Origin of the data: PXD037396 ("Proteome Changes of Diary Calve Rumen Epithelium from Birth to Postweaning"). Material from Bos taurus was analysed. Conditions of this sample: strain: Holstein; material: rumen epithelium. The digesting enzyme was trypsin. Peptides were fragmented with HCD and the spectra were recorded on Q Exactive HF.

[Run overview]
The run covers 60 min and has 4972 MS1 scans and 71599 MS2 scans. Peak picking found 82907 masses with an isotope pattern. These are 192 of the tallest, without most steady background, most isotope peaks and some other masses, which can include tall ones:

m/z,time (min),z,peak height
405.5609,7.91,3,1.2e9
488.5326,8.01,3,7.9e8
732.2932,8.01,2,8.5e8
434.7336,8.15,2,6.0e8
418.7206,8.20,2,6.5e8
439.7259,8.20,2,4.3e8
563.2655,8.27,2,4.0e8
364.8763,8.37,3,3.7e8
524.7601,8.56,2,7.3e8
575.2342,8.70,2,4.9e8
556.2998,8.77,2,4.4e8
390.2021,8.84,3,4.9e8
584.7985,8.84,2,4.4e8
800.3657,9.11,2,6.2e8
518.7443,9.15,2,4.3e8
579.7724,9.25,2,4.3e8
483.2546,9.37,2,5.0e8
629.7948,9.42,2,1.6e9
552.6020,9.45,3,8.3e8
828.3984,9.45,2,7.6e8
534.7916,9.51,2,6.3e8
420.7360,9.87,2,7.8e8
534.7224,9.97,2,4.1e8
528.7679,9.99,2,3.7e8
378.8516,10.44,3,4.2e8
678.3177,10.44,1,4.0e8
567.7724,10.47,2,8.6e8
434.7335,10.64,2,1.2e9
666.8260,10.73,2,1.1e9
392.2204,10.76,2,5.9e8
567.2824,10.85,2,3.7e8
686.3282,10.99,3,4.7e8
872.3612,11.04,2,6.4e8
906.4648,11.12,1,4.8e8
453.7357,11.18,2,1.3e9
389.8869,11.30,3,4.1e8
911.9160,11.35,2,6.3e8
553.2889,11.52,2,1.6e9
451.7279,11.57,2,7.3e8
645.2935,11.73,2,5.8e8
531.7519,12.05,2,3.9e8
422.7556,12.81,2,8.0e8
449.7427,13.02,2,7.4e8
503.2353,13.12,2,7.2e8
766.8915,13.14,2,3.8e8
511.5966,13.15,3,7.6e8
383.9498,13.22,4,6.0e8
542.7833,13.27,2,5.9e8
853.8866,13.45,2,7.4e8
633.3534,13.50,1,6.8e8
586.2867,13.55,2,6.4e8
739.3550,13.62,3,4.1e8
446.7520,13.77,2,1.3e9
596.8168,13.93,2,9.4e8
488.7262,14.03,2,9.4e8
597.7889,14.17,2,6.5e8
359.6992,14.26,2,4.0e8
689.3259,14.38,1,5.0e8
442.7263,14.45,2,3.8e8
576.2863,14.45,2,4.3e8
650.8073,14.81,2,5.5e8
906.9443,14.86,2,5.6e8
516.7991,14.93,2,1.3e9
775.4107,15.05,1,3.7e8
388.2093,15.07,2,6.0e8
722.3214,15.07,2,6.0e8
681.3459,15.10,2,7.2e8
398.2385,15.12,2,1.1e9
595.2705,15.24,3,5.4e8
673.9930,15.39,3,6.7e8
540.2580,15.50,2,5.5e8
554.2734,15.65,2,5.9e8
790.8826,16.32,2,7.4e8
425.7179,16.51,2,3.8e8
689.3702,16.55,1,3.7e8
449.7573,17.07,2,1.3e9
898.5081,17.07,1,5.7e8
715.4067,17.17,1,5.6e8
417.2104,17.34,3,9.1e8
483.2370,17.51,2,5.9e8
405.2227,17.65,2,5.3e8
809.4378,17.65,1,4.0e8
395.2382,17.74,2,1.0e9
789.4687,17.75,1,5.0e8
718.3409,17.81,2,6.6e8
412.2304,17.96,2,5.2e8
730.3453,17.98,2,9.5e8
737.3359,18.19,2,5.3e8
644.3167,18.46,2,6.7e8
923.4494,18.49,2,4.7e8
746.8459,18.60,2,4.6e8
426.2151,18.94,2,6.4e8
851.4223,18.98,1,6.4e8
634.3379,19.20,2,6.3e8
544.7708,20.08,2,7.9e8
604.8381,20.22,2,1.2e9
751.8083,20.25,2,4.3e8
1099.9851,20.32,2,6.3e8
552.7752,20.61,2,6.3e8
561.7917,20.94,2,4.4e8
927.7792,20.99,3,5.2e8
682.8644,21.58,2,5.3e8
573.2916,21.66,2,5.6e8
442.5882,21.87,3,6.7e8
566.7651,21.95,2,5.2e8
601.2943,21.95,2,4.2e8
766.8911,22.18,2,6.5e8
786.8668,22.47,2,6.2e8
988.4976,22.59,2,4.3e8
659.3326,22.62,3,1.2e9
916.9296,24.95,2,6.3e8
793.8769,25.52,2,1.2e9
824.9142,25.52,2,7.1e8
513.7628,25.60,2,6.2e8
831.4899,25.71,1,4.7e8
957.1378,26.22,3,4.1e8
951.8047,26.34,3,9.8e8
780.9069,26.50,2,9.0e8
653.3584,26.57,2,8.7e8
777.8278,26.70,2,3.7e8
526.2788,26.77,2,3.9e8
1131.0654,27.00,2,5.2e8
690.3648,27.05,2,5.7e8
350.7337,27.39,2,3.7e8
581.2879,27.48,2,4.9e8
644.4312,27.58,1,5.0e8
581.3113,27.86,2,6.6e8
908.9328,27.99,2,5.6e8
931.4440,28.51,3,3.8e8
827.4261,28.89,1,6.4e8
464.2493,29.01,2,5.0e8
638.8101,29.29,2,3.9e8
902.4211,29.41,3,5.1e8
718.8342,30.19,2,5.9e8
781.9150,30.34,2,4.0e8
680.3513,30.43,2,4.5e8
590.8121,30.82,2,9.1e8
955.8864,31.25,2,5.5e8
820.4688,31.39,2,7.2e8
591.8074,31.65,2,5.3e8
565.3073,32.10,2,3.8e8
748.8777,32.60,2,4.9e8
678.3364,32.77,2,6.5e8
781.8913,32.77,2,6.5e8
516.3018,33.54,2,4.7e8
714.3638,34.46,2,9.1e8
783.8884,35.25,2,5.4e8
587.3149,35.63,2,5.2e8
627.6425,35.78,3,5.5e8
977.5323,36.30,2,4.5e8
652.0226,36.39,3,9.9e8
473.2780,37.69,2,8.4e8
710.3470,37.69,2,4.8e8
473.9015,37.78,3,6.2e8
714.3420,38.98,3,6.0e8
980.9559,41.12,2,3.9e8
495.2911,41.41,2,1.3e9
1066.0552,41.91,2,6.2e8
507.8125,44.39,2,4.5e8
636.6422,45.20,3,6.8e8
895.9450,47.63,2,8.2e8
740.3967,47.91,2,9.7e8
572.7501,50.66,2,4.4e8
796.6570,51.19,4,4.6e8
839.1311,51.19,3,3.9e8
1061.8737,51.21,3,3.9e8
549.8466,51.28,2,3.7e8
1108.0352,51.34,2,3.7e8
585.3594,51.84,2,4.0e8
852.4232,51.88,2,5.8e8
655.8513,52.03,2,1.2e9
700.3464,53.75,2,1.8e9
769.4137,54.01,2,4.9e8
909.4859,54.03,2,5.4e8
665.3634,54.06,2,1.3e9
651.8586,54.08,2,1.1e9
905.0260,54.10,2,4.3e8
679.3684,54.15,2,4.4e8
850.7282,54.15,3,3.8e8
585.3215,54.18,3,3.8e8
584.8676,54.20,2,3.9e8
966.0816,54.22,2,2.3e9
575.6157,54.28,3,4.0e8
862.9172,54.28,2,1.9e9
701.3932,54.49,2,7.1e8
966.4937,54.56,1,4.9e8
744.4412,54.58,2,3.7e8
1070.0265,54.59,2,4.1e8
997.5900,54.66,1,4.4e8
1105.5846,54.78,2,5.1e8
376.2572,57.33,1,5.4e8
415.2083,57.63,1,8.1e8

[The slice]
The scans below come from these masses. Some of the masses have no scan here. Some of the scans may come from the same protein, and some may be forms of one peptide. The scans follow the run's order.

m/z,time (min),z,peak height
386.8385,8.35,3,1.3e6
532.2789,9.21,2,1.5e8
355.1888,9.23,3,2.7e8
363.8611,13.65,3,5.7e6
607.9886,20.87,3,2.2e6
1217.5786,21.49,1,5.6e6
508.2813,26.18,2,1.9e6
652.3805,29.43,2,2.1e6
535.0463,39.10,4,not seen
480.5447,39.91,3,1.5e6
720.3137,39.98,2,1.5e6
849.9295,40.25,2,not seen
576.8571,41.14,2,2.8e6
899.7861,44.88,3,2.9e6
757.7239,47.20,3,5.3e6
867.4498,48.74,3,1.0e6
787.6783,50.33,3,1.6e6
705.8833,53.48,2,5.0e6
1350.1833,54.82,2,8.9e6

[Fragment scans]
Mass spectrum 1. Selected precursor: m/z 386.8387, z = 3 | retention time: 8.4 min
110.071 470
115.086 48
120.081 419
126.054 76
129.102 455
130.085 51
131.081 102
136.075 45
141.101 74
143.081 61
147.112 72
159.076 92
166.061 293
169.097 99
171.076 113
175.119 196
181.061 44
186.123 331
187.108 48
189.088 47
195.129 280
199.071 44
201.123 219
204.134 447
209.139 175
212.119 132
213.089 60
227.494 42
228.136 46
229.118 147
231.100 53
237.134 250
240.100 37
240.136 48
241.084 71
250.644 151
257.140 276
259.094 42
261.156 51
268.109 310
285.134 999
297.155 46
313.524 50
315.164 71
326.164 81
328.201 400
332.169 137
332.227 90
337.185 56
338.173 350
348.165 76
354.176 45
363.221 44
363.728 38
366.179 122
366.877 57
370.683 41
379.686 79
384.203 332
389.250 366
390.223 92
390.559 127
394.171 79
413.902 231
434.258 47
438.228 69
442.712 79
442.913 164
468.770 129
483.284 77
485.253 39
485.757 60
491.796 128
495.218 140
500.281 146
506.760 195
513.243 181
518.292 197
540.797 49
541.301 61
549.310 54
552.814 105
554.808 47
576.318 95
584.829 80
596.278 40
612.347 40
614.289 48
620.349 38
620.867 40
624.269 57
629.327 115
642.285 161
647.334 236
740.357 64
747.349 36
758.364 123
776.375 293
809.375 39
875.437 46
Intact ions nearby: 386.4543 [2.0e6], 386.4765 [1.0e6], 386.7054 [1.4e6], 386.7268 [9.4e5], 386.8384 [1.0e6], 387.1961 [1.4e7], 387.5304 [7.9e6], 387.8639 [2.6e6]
Best candidate: HPDDEMMKR
Probability correct: 0.75
Alternative assignments: none of these (prob. 0.25)
From: Cartilage-associated protein (CRTAP, E1BJ75), if the peptide is right
Peak annotations: 110.071 (imm. H), 175.119 (y1), 434.258 (y3), 809.375 (y6)
Probable second peptide in the scan: FHVEEEGKGK/3 at m/z 387.20, with 147.112 (y1), 204.134 (y2), 285.134 (b2), 332.227 (y3), 384.203 (b3), 389.250 (y4), 513.243 (b4), 518.292 (y5), 642.285 (b5), 647.334 (y6), 776.375 (y7)

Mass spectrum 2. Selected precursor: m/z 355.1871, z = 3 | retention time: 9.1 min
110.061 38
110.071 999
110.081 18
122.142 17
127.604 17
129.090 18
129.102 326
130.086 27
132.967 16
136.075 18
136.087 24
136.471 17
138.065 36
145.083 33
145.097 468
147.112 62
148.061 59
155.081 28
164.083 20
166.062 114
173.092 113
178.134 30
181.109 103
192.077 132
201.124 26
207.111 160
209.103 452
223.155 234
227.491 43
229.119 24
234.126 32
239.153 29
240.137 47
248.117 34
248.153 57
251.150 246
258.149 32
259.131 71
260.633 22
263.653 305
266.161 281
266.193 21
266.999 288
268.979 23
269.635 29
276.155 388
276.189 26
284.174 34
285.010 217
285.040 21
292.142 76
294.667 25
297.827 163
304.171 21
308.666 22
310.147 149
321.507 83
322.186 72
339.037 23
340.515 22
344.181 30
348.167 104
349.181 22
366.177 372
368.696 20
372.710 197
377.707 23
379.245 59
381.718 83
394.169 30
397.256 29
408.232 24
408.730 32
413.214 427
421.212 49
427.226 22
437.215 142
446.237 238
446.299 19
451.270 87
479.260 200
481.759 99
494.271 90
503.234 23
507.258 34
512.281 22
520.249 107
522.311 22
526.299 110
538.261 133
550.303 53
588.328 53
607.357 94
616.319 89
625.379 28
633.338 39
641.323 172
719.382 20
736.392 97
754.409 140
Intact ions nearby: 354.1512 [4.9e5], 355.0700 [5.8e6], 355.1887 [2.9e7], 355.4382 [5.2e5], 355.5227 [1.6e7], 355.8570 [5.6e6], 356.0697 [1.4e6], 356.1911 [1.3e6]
Best candidate: TAHIDIHKE
Probability correct: 0.99
From: Protein S100-A12 (S100A12, P79105)
Peak annotations: 110.071 (imm. H), 145.097 (a2), 148.061 (y1), 155.081 (b2-H2O), 173.092 (b2), 181.109 (int(AH-CO)), 201.124 (int(ID-CO)), 207.111 (y3²⁺), 209.103 (int(AH)), 223.155 (int(HI-CO)), 229.119 (int(ID)), 251.150 (int(HI)), 259.131 (y2-NH3), 263.653 (y4²⁺), 266.161 (int(HK)), 269.635 (b5²⁺), 276.155 (y2), 292.142 (b3-H2O), 297.827 (y7³⁺), 310.147 (b3), 321.507 (y8³⁺), 322.186 (int(AHI)), 366.177 (int(HID)), 377.707 (y6²⁺), 379.245 (int(IHK)), 413.214 (y3), 437.215 (int(AHID)), 446.237 (y7²⁺), 479.260 (int(HIDI)), 481.759 (y8²⁺), 494.271 (int(DIHK)), 520.249 (b5-H2O), 526.299 (y4), 538.261 (b5), 633.338 (b6-H2O), 641.323 (y5), 736.392 (y6-H2O), 754.409 (y6)

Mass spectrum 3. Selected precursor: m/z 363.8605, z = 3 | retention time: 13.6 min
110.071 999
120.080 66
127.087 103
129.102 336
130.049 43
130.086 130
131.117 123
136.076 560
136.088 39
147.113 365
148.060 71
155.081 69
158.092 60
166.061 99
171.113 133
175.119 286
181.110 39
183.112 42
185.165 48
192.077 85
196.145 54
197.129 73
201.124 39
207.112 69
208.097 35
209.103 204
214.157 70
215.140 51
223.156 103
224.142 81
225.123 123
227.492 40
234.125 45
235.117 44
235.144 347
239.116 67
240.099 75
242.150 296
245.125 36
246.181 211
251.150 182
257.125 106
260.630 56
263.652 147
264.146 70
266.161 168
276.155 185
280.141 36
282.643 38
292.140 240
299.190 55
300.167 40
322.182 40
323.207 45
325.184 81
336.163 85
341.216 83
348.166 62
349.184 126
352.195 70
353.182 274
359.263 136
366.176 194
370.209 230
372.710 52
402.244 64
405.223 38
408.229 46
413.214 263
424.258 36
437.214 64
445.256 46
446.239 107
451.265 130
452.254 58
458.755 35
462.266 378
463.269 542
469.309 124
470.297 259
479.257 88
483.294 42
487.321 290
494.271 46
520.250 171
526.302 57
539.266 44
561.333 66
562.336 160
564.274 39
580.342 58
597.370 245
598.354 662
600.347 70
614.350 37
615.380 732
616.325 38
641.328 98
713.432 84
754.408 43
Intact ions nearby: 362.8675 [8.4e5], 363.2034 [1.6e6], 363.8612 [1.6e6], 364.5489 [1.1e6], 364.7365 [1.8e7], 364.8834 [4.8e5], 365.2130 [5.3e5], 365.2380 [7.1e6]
Relative to scan 2, the neutral mass is about 26.02 Da heavier. Shared peaks include scan 2's y2, y3, y3²⁺, y4, y4²⁺, y5, y6 and y7²⁺. Moved by the same mass, divided by the ion's charge: scan 2's b3 to 336.163, b5 to 564.274, b5²⁺ to 282.643.
Best candidate: (+26)-TAHIDIHKE
Probability correct: 0.65
Alternative assignments: none of these (prob. 0.35)
From: Protein S100-A12 (S100A12, P79105), if the peptide is right
Peak annotations: 110.071 (imm. H), 130.049 (y1-H2O), 148.060 (y1), 171.113 (a2), 207.112 (y3²⁺), 263.652 (y4²⁺), 276.155 (y2), 282.643 (b5²⁺), 336.163 (b3), 413.214 (y3), 446.239 (y7²⁺), 526.302 (y4), 564.274 (b5), 641.328 (y5), 754.408 (y6)

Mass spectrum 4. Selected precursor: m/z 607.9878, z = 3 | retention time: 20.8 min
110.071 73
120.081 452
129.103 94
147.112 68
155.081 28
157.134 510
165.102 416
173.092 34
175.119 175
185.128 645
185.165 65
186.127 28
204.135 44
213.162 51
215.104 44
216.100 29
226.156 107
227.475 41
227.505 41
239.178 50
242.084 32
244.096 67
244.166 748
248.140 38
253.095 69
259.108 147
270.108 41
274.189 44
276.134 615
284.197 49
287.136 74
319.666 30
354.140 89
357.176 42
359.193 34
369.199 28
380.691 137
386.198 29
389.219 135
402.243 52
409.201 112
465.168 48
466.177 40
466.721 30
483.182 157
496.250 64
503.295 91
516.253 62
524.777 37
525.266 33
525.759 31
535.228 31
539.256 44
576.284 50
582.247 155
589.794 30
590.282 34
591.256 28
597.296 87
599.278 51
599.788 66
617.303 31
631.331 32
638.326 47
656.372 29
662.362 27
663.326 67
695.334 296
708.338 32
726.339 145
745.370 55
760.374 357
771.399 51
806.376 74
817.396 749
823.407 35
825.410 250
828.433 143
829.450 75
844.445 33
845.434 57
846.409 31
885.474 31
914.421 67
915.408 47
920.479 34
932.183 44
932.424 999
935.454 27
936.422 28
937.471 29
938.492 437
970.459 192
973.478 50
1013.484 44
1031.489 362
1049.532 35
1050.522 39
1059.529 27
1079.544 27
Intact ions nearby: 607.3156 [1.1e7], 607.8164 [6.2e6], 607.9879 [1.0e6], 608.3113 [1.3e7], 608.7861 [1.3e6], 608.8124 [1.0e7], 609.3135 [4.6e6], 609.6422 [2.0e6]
Best candidate: KDGTHVVEALDTTHIGK as its M+1 isotope
Probability correct: 0.30
Alternative assignments: none of these (prob. 0.70)
From: Coagulation factor XIII A chain (F13A1, F1MW44), if the peptide is right
Peak annotations: 110.071 (imm. H), 129.103 (y1-H2O), 147.112 (y1), 204.135 (y2), 319.666 (b6²⁺), 369.199 (b7²⁺), 386.198 (y7²⁺), 539.256 (b5), 638.326 (b6), 656.372 (y6), 771.399 (y7), 937.471 (b9), 938.492 (y9-NH3)

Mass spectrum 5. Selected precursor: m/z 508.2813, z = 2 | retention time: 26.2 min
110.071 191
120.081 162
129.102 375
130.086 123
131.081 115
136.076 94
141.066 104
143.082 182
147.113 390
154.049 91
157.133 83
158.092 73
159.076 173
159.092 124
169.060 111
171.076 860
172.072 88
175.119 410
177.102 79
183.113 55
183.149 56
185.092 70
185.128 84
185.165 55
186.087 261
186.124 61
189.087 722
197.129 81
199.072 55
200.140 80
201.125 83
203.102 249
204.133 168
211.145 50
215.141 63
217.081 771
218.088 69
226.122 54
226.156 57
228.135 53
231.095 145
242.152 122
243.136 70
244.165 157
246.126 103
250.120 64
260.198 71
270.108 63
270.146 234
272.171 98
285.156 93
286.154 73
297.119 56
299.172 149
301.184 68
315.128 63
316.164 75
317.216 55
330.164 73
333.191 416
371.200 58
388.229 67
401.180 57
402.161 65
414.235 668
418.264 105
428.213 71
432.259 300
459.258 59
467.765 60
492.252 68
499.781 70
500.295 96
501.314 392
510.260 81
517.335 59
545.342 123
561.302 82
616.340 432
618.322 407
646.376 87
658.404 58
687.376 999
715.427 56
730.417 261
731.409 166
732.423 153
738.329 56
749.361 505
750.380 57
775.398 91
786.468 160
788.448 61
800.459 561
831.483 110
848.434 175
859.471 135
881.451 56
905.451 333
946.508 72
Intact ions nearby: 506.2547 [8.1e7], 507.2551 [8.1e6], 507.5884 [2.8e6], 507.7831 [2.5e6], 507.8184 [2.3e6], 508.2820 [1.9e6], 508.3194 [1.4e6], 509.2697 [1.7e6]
Best candidate: QGVIERTGR
Probability correct: 0.60
Alternative assignments: NADGLIVASR (prob. 0.15); none of these (prob. 0.25)
From: DNA-directed RNA polymerase II subunit RPB1 (POLR2A, G3MZY8), if the peptide is right
Peak annotations under the best match: 158.092 (a2), 169.060 (b2-NH3), 175.119 (y1), 186.087 (b2), 285.156 (b3), 316.164 (y3-NH3), 333.191 (y3), 499.781 (precursor-NH3²⁺), 510.260 (b5-NH3), 618.322 (y5), 731.409 (y6)

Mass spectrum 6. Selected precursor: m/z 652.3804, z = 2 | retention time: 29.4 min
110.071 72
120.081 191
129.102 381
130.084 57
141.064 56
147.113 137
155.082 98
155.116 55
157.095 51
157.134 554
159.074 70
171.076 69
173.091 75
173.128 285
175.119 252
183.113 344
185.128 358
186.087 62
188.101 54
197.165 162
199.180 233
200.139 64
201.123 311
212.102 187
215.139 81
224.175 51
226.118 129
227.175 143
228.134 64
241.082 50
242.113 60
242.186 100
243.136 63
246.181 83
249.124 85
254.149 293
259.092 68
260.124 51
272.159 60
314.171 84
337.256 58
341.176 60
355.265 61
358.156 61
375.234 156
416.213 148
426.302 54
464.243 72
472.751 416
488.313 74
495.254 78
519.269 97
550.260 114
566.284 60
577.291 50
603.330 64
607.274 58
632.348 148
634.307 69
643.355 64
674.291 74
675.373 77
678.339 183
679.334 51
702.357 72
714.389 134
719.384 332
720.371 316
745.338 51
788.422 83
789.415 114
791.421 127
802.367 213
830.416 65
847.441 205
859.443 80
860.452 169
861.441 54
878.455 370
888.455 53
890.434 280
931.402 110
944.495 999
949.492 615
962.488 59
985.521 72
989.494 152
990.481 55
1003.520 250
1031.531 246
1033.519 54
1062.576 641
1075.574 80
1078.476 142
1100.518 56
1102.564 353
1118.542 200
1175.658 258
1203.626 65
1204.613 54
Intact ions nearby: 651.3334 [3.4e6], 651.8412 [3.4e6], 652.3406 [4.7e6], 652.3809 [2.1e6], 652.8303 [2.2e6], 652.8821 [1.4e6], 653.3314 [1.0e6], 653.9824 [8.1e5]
Best candidate: KLIASLTSDSLR
Probability correct: 0.99
From: Coagulation factor XIII A chain (F13A1, F1MW44)
Peak annotations: 175.119 (y1), 224.175 (b2-H2O), 242.186 (b2), 337.256 (b3-H2O), 355.265 (b3), 375.234 (y3), 426.302 (b4), 577.291 (y5), 678.339 (y6), 791.421 (y7), 860.452 (y8-H2O), 878.455 (y8), 949.492 (y9), 1062.576 (y10), 1175.658 (y11)
Probable second peptide in the scan: VTASPQSLC(cam)ALR/2 at m/z 651.84, with 201.123 (b2), 272.159 (b3), 519.269 (y4), 719.384 (y6), 847.441 (y7), 944.495 (y8), 1031.531 (y9), 1102.564 (y10)

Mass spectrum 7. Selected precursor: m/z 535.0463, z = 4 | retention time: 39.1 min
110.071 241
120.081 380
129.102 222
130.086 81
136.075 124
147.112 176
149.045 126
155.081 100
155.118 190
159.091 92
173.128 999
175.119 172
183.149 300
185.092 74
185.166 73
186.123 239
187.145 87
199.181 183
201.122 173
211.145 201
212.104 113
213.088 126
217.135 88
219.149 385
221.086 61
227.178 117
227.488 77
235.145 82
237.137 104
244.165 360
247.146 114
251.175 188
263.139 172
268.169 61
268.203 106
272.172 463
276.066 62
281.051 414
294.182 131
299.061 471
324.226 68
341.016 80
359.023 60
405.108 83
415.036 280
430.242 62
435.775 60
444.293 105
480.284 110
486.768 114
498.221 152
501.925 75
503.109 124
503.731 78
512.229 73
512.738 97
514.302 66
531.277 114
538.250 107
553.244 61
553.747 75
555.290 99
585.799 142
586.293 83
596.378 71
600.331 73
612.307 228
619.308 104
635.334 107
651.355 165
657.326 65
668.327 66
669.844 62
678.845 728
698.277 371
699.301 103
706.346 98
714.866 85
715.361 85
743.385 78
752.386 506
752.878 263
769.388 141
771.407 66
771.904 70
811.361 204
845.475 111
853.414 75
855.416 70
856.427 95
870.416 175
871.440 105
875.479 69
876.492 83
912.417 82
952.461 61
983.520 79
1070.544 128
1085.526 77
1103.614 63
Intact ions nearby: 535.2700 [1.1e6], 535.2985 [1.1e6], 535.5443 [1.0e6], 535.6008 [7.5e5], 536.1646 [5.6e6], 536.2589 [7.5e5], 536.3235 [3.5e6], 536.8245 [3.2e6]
Best candidate: SIGKPLLGGPFSLTTHTGEPK
Probability correct: 0.99
From: Protein SCO1 homolog, mitochondrial (SCO1, A1A4J8)
Peak annotations: 110.071 (imm. H), 120.081 (imm. F), 129.102 (y1-H2O), 130.086 (y1-NH3), 147.112 (y1), 173.128 (a2), 201.122 (b2), 212.104 (int(GGP)), 244.165 (y2), 324.226 (int(PLL)), 531.277 (y5), 596.378 (b6), 668.327 (y6), 706.346 (y14-NH3²⁺), 714.866 (y14²⁺), 769.388 (y7), 771.407 (y15²⁺), 771.904 (y15²⁺ 13C), 845.475 (b17-H2O²⁺), 853.414 (y8-NH3), 870.416 (y8), 983.520 (y9), 1070.544 (y10)

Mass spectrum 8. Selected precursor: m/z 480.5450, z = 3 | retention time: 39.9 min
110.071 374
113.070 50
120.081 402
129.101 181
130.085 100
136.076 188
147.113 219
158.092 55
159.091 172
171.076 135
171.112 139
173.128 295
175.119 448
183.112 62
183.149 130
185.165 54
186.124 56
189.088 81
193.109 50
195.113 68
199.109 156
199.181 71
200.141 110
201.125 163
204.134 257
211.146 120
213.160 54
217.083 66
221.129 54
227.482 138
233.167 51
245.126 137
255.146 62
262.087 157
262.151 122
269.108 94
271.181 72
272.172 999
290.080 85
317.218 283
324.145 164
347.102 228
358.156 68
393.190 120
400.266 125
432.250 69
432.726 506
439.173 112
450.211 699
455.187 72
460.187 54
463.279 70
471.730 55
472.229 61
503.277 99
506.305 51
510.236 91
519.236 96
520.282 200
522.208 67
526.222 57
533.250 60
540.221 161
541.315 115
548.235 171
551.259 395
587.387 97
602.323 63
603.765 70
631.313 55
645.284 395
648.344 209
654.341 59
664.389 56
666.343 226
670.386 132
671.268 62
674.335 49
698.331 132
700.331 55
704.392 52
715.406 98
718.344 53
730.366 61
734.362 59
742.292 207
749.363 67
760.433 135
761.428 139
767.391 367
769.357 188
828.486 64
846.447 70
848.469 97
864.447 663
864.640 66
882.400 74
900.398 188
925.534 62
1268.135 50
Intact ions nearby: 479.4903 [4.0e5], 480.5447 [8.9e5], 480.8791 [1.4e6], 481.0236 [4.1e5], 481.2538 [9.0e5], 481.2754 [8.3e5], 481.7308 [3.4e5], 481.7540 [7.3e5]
Best candidate: TDWHMAFTGMSR
Probability correct: 0.99
From: Protein PRRC1 (PRRC1, E1BLF0)
Peak annotations: 110.071 (imm. H), 120.081 (imm. F), 158.092 (y1-NH3), 159.091 (imm. W), 175.119 (y1), 189.088 (a2), 217.083 (b2), 245.126 (y2-NH3), 262.151 (y2), 393.190 (y3), 439.173 (int(DWH)), 450.211 (y4), 455.187 (int(WHM)), 510.236 (y9-H2O²⁺), 519.236 (y9²⁺), 522.208 (b4-H2O), 526.222 (int(WHMA)), 533.250 (y5-H2O), 540.221 (b4), 551.259 (y5), 603.765 (y10-NH3²⁺), 671.268 (b5), 698.331 (y6), 742.292 (b6), 769.357 (y7), 882.400 (y8-H2O), 900.398 (y8)

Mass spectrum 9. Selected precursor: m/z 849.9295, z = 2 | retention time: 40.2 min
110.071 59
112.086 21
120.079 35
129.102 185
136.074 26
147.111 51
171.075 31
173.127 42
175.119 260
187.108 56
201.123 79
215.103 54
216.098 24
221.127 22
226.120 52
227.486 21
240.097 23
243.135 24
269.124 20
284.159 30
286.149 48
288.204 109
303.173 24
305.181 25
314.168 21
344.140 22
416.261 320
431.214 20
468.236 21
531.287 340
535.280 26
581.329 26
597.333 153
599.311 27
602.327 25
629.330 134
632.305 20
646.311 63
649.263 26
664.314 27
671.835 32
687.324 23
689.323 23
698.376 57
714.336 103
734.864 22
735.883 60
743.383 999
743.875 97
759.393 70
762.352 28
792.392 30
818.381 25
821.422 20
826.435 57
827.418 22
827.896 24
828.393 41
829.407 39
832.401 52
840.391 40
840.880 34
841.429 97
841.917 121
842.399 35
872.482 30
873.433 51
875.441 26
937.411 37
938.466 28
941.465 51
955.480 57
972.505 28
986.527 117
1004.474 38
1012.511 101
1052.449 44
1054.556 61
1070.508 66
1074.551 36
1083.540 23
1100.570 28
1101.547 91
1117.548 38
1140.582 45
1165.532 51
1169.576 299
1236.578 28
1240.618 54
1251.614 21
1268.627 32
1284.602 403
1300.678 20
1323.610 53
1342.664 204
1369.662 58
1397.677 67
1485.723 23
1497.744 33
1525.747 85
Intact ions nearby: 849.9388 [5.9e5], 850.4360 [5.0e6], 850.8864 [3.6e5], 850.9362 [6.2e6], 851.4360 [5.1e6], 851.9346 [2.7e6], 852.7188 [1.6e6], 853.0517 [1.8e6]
Best candidate: TSLEQQWQTPPDLR
Probability correct: 0.99
From: Tumor necrosis factor alpha-induced protein 2 (LOC112443175, A0A3Q1M7I6)
Peak annotations: 112.086 (imm. R-NH3), 171.075 (b2-H2O), 175.119 (y1), 284.159 (b3-H2O), 288.204 (y2), 431.214 (b4), 597.333 (y5), 687.324 (b6), 698.376 (y6), 826.435 (y7), 841.429 (precursor-NH3²⁺), 1012.511 (y8), 1140.582 (y9), 1251.614 (y10-NH3), 1268.627 (y10), 1397.677 (y11)
Probable second peptide in the scan: SQNASLQVAIADAEQR/2 at m/z 850.93, with 216.098 (b2), 689.323 (y6), 972.505 (y9), 1100.570 (y10), 1300.678 (y12)

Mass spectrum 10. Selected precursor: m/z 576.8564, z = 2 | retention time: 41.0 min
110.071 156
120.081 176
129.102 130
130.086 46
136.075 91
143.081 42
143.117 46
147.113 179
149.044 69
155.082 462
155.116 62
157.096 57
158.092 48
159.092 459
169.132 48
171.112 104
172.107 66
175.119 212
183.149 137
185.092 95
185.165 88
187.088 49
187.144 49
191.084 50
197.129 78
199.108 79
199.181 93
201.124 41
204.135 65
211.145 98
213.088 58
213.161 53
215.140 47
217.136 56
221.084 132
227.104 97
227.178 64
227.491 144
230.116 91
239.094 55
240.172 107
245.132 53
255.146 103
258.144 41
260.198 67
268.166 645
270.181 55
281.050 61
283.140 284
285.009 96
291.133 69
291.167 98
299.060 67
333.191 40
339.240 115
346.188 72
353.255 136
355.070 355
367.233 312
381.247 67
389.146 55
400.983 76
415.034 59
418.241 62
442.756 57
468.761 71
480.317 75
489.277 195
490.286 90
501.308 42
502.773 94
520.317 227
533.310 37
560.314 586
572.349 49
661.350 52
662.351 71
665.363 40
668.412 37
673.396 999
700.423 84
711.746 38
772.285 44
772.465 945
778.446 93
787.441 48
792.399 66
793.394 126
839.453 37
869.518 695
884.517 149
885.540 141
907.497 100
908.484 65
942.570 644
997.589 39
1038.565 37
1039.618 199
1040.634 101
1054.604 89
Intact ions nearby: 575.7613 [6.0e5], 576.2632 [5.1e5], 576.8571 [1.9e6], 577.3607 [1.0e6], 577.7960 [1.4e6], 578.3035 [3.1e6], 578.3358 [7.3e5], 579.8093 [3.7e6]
Best candidate: IPGIVIAASGVR
Probability correct: 0.99
From: DNA replication licensing factor MCM5 (MCM5, Q0V8B7)
Peak annotations: 158.092 (y1-NH3), 175.119 (y1), 183.149 (a2), 211.145 (b2), 240.172 (a3), 268.166 (b3), 270.181 (int(GIV)), 353.255 (a4), 367.233 (int(PGIV)), 381.247 (b4), 418.241 (y4), 480.317 (b5), 489.277 (y5), 520.317 (y11²⁺), 560.314 (y6), 673.396 (y7), 772.465 (y8), 885.540 (y9), 942.570 (y10), 1039.618 (y11)

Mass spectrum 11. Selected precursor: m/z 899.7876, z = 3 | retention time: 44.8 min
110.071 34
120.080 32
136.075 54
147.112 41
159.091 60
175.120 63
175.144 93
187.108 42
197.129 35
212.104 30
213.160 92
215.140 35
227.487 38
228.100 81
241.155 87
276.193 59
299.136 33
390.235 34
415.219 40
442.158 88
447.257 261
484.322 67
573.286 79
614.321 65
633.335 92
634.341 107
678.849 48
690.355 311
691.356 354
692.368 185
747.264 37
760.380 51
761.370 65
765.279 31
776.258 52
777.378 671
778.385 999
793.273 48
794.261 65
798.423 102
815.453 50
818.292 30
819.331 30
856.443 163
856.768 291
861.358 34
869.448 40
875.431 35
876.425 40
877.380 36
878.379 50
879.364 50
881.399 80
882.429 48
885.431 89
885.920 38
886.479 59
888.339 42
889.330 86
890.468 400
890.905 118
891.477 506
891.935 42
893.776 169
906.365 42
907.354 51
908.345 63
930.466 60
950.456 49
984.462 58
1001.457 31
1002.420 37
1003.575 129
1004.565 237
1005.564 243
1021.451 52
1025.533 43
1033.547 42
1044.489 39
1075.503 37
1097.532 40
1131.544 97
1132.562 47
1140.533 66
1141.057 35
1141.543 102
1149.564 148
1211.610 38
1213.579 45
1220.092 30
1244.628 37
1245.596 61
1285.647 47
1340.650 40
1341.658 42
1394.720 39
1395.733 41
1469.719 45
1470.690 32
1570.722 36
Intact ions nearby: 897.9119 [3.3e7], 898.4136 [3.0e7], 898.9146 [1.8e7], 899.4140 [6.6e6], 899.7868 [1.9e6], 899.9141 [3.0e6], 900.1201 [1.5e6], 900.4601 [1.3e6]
Best candidate: EIRPNSTVQWEELC(cam)RPWVSGPR as its M+1 isotope
Probability correct: 0.65
Alternative assignments: none of these (prob. 0.35)
From: Coagulation factor XIII A chain (F13A1, F1MW44), if the peptide is right
Peak annotations: 159.091 (imm. W), 175.120 (y1), 215.140 (a2), 614.321 (y10²⁺), 678.849 (y11²⁺), 798.423 (b7), 891.935 (y14-NH3²⁺), 893.776 (precursor-NH3³⁺), 1025.533 (b9), 1097.532 (y9-NH3), 1132.562 (b18-NH3²⁺), 1140.533 (y19-H2O²⁺), 1141.057 (b18²⁺), 1149.564 (y19²⁺), 1211.610 (b10), 1340.650 (b11), 1341.658 (b11 13C), 1469.719 (b12)

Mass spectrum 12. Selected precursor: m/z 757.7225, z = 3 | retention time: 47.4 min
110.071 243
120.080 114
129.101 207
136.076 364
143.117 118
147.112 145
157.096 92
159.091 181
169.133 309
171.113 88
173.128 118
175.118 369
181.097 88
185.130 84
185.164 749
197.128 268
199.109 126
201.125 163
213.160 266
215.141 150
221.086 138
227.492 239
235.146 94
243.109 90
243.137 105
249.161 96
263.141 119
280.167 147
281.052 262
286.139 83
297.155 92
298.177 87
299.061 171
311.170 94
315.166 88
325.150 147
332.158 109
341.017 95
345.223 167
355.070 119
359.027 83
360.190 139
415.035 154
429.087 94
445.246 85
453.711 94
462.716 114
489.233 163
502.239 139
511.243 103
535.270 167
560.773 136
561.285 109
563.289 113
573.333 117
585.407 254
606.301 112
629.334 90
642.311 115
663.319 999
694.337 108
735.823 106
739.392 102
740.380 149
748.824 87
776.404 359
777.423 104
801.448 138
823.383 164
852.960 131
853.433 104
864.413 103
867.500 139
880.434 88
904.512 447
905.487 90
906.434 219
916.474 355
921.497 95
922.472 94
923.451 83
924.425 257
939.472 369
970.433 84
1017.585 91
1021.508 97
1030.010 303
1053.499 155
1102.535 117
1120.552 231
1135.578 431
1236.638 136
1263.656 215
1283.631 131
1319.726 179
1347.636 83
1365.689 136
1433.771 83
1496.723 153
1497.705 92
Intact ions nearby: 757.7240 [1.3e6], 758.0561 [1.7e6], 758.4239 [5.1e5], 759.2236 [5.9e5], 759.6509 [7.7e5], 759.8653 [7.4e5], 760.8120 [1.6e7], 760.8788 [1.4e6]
Best candidate: VIPSIQHMETPVYLGATAGMR
Probability correct: 0.99
From: Ectonucleoside triphosphate diphosphohydrolase 1 (ENTPD1, O18956)
Peak annotations: 110.071 (imm. H), 136.076 (imm. Y), 175.118 (y1), 185.164 (a2), 213.160 (b2), 280.167 (int(IPS-H2O)), 298.177 (int(IPS)), 360.190 (int(PVY)), 535.270 (y5), 563.289 (int(PSIQH)), 606.301 (y6), 663.319 (y7), 694.337 (int(PSIQHM)), 776.404 (y8), 939.472 (y9), 1021.508 (y10-NH3), 1030.010 (y19²⁺), 1135.578 (y11), 1236.638 (y12), 1365.689 (y13), 1496.723 (y14)

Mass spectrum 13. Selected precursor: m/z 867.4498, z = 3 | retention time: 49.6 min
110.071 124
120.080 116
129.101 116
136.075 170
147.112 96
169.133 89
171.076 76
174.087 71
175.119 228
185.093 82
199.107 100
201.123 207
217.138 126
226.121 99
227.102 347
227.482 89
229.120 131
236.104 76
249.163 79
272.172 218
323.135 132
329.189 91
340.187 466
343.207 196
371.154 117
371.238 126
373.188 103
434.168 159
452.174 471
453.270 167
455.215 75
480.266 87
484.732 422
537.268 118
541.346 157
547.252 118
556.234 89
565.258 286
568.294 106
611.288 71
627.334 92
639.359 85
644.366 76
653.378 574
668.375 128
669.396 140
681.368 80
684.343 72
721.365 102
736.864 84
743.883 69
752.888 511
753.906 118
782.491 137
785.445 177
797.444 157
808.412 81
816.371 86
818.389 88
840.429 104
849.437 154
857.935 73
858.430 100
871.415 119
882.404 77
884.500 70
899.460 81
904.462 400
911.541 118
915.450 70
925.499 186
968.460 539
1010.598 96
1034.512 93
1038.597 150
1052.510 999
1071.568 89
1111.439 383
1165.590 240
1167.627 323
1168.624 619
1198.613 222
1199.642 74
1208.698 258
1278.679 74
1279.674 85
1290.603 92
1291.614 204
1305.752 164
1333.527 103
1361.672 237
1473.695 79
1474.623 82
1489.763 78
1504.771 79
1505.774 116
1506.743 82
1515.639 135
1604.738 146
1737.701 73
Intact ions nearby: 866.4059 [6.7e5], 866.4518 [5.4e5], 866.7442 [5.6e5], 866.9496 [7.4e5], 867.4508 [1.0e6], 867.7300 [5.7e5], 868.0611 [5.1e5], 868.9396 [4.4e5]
Best candidate: AIPPNTSNAAENDPPTVELQGLVPR
Probability correct: 0.90
From: Coagulation factor XIII A chain (F13A1, F1MW44)
Peak annotations: 175.119 (y1), 272.172 (y2), 371.238 (y3), 541.346 (y5), 653.378 (y12²⁺), 669.396 (y6), 782.491 (y7), 1010.598 (y9), 1208.698 (y11), 1305.752 (y12)

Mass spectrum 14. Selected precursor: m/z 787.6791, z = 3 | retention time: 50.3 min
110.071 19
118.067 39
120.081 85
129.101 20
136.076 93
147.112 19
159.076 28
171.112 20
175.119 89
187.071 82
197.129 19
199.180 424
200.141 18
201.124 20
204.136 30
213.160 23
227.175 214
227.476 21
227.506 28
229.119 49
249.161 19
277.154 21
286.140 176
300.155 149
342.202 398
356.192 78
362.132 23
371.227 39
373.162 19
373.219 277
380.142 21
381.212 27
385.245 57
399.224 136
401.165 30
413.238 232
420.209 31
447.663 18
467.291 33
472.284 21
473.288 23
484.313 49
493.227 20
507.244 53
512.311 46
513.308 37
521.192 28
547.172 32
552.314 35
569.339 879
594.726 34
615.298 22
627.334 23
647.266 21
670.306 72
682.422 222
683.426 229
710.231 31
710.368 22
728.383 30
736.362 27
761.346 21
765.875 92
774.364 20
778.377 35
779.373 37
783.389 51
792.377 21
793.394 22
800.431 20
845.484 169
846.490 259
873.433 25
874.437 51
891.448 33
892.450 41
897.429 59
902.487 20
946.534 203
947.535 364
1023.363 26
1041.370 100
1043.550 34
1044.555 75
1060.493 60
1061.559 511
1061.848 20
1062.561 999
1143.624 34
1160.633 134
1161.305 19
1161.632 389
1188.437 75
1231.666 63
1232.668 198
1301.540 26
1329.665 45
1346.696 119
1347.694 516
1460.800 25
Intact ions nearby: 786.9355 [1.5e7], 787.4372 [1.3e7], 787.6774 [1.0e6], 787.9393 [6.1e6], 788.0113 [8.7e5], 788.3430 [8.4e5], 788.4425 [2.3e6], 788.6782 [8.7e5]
Best candidate: C(pyrocam)HEHYTTEFLYNLYSSEGK
Probability correct: 0.35
Alternative assignments: none of these (prob. 0.65)
From: ATP-dependent 6-phosphofructokinase, liver type (PFKL, A1A4J1), if the peptide is right
Peak annotations: 110.071 (imm. H), 120.081 (imm. F), 129.101 (y1-H2O), 136.076 (imm. Y), 147.112 (y1), 204.136 (y2), 420.209 (y4), 447.663 (b7-H2O²⁺), 507.244 (y5), 521.192 (b8²⁺), 547.172 (b4), 594.726 (b9²⁺), 670.306 (y6), 710.231 (b5), 783.389 (y7), 897.429 (y8), 1023.363 (b8-H2O), 1041.370 (b8), 1060.493 (y9), 1188.437 (b9), 1301.540 (b10)

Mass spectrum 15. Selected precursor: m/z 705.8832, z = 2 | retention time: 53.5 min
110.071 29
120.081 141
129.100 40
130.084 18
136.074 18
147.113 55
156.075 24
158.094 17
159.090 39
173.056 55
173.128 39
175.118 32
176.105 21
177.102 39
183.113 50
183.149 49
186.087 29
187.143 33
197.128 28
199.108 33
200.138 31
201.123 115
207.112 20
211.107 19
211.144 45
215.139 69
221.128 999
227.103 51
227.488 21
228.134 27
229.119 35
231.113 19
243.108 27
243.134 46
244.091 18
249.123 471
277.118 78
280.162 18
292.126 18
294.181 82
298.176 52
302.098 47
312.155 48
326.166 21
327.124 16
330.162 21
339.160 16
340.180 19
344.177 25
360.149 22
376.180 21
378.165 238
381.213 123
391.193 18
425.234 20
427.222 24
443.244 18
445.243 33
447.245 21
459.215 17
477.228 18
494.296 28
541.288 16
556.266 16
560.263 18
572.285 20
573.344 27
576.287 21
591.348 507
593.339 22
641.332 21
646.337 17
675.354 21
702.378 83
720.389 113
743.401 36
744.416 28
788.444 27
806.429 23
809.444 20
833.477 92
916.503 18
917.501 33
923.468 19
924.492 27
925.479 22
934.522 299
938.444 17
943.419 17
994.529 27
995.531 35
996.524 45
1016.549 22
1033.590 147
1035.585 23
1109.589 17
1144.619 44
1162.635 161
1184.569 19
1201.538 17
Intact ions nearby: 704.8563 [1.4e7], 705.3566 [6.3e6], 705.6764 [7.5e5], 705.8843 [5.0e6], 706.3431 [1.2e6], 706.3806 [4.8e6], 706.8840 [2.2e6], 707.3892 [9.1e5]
Best candidate: TFEVTLEPLSFK
Probability correct: 0.99
From: Coagulation factor XIII A chain (F13A1, F1MW44)
Peak annotations: 120.081 (imm. F), 130.084 (y1-NH3), 147.113 (y1), 173.128 (int(VT-CO)), 183.113 (int(VT-H2O)), 183.149 (int(PL-CO)), 187.143 (int(TL-CO)), 197.128 (int(TL-H2O)), 199.108 (int(EP-CO)), 201.123 (int(VT)), 211.107 (int(EV-H2O)), 211.144 (int(PL)), 215.139 (int(TL)), 221.128 (a2), 227.103 (int(EP)), 229.119 (int(EV)), 231.113 (b2-H2O), 243.134 (int(LE)), 249.123 (b2), 277.118 (int(FE)), 280.162 (int(PLS-H2O)), 294.181 (y2), 298.176 (int(PLS)), 378.165 (b3), 381.213 (y3), 445.243 (int(PLSF)), 477.228 (b4), 494.296 (y4), 573.344 (y5-H2O), 591.348 (y5), 702.378 (y6-H2O), 720.389 (y6), 833.477 (y7), 916.503 (y8-H2O), 917.501 (y8-NH3), 934.522 (y8), 1033.590 (y9), 1144.619 (y10-H2O), 1162.635 (y10)

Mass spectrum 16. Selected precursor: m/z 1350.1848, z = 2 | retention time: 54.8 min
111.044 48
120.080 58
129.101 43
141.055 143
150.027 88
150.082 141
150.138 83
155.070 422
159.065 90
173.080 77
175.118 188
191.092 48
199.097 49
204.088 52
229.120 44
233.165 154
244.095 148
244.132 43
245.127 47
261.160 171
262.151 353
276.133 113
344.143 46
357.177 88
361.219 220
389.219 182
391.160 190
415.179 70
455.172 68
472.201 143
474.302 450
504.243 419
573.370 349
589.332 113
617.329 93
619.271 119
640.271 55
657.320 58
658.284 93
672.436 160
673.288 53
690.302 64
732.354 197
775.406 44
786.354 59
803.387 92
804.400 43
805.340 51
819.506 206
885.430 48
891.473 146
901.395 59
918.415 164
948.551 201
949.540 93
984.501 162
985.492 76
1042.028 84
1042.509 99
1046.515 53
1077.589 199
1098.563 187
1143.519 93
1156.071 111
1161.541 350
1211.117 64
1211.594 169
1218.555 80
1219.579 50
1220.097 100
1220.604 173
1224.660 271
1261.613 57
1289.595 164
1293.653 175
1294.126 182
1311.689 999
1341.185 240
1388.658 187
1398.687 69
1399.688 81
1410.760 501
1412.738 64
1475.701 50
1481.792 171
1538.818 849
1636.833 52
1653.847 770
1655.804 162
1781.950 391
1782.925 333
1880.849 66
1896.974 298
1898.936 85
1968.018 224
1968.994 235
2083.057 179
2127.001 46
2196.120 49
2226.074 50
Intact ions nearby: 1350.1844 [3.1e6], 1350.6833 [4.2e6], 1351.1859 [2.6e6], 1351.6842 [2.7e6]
Best candidate: IFQDLDADKDGAVSFEEFVVLVSR
Probability correct: 0.99
From: Protein S100-A12 (S100A12, P79105)
Peak annotations: 120.080 (imm. F), 175.118 (y1), 229.120 (int(DL)), 233.165 (a2), 244.095 (int(QD)), 245.127 (y2-NH3), 261.160 (b2), 262.151 (y2), 276.133 (int(FQ)), 344.143 (int(DLD)), 357.177 (int(QDL)), 361.219 (y3), 389.219 (b3), 391.160 (int(FQD)), 415.179 (int(DLDA)), 472.201 (int(QDLD)), 474.302 (y4), 504.243 (b4), 573.370 (y5), 589.332 (a5), 617.329 (b5), 672.436 (y6), 732.354 (b6), 786.354 (b7-NH3), 803.387 (b7), 819.506 (y7), 891.473 (y16²⁺), 901.395 (b8-NH3), 918.415 (b8), 948.551 (y8), 984.501 (y18²⁺), 1042.028 (y19²⁺), 1046.515 (b9), 1077.589 (y9), 1098.563 (y20²⁺), 1143.519 (b10-H2O), 1156.071 (y21²⁺), 1161.541 (b10), 1211.594 (y22-NH3²⁺), 1218.555 (b11), 1220.097 (y22²⁺), 1220.604 (y22²⁺ 13C), 1224.660 (y10), 1289.595 (b12), 1293.653 (y23²⁺), 1311.689 (y11), 1341.185 (precursor-H2O²⁺), 1388.658 (b13), 1410.760 (y12), 1475.701 (b14), 1481.792 (y13), 1538.818 (y14), 1636.833 (y15-NH3), 1653.847 (y15), 1781.950 (y16), 1880.849 (b17), 1896.974 (y17), 1968.018 (y18), 2083.057 (y19), 2127.001 (b19), 2196.120 (y20), 2226.074 (b20)

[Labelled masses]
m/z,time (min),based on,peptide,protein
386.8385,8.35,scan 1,HPDDEMMKR (uncertain),"CRTAP, if the peptide is right"
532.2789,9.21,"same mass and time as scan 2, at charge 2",TAHIDIHKE,S100A12
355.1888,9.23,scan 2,TAHIDIHKE,S100A12
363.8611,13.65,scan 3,(+26)-TAHIDIHKE (uncertain),"S100A12, if the peptide is right"
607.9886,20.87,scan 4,KDGTHVVEALDTTHIGK as its M+1 isotope (only a guess),"F13A1, if the peptide is right"
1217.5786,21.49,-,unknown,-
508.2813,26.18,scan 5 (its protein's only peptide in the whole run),QGVIERTGR (uncertain),"POLR2A, if the peptide is right (rests on one peptide)"
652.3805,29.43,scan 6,KLIASLTSDSLR,F13A1
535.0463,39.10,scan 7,SIGKPLLGGPFSLTTHTGEPK,SCO1
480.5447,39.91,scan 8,TDWHMAFTGMSR,PRRC1
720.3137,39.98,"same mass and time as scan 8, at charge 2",TDWHMAFTGMSR,PRRC1
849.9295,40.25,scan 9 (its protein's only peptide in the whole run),TSLEQQWQTPPDLR,Tumor necrosis factor alpha-induced protein 2 (A0A3Q1M7I6) (rests on one peptide)
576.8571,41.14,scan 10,IPGIVIAASGVR,MCM5
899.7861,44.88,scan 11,EIRPNSTVQWEELC(cam)RPWVSGPR as its M+1 isotope (uncertain),"F13A1, if the peptide is right"
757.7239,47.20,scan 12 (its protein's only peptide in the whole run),VIPSIQHMETPVYLGATAGMR,ENTPD1 (rests on one peptide)
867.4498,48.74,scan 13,AIPPNTSNAAENDPPTVELQGLVPR,F13A1
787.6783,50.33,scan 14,C(pyrocam)HEHYTTEFLYNLYSSEGK (only a guess),"PFKL, if the peptide is right"
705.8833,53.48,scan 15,TFEVTLEPLSFK,F13A1
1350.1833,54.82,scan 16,IFQDLDADKDGAVSFEEFVVLVSR,S100A12

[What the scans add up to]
- Scans 2 and 16: 2 peptides of Protein S100-A12 (S100A12, P79105). These scans cover residues 57-80 and 84-92 of its 92 residues. Scan 3 may belong here too.
- Scans 6, 13 and 15: 3 peptides of Coagulation factor XIII A chain (F13A1, F1MW44). These scans cover residues 14-38, 573-584 and 705-716 of its 732 residues. Scans 4 and 11 may belong here too.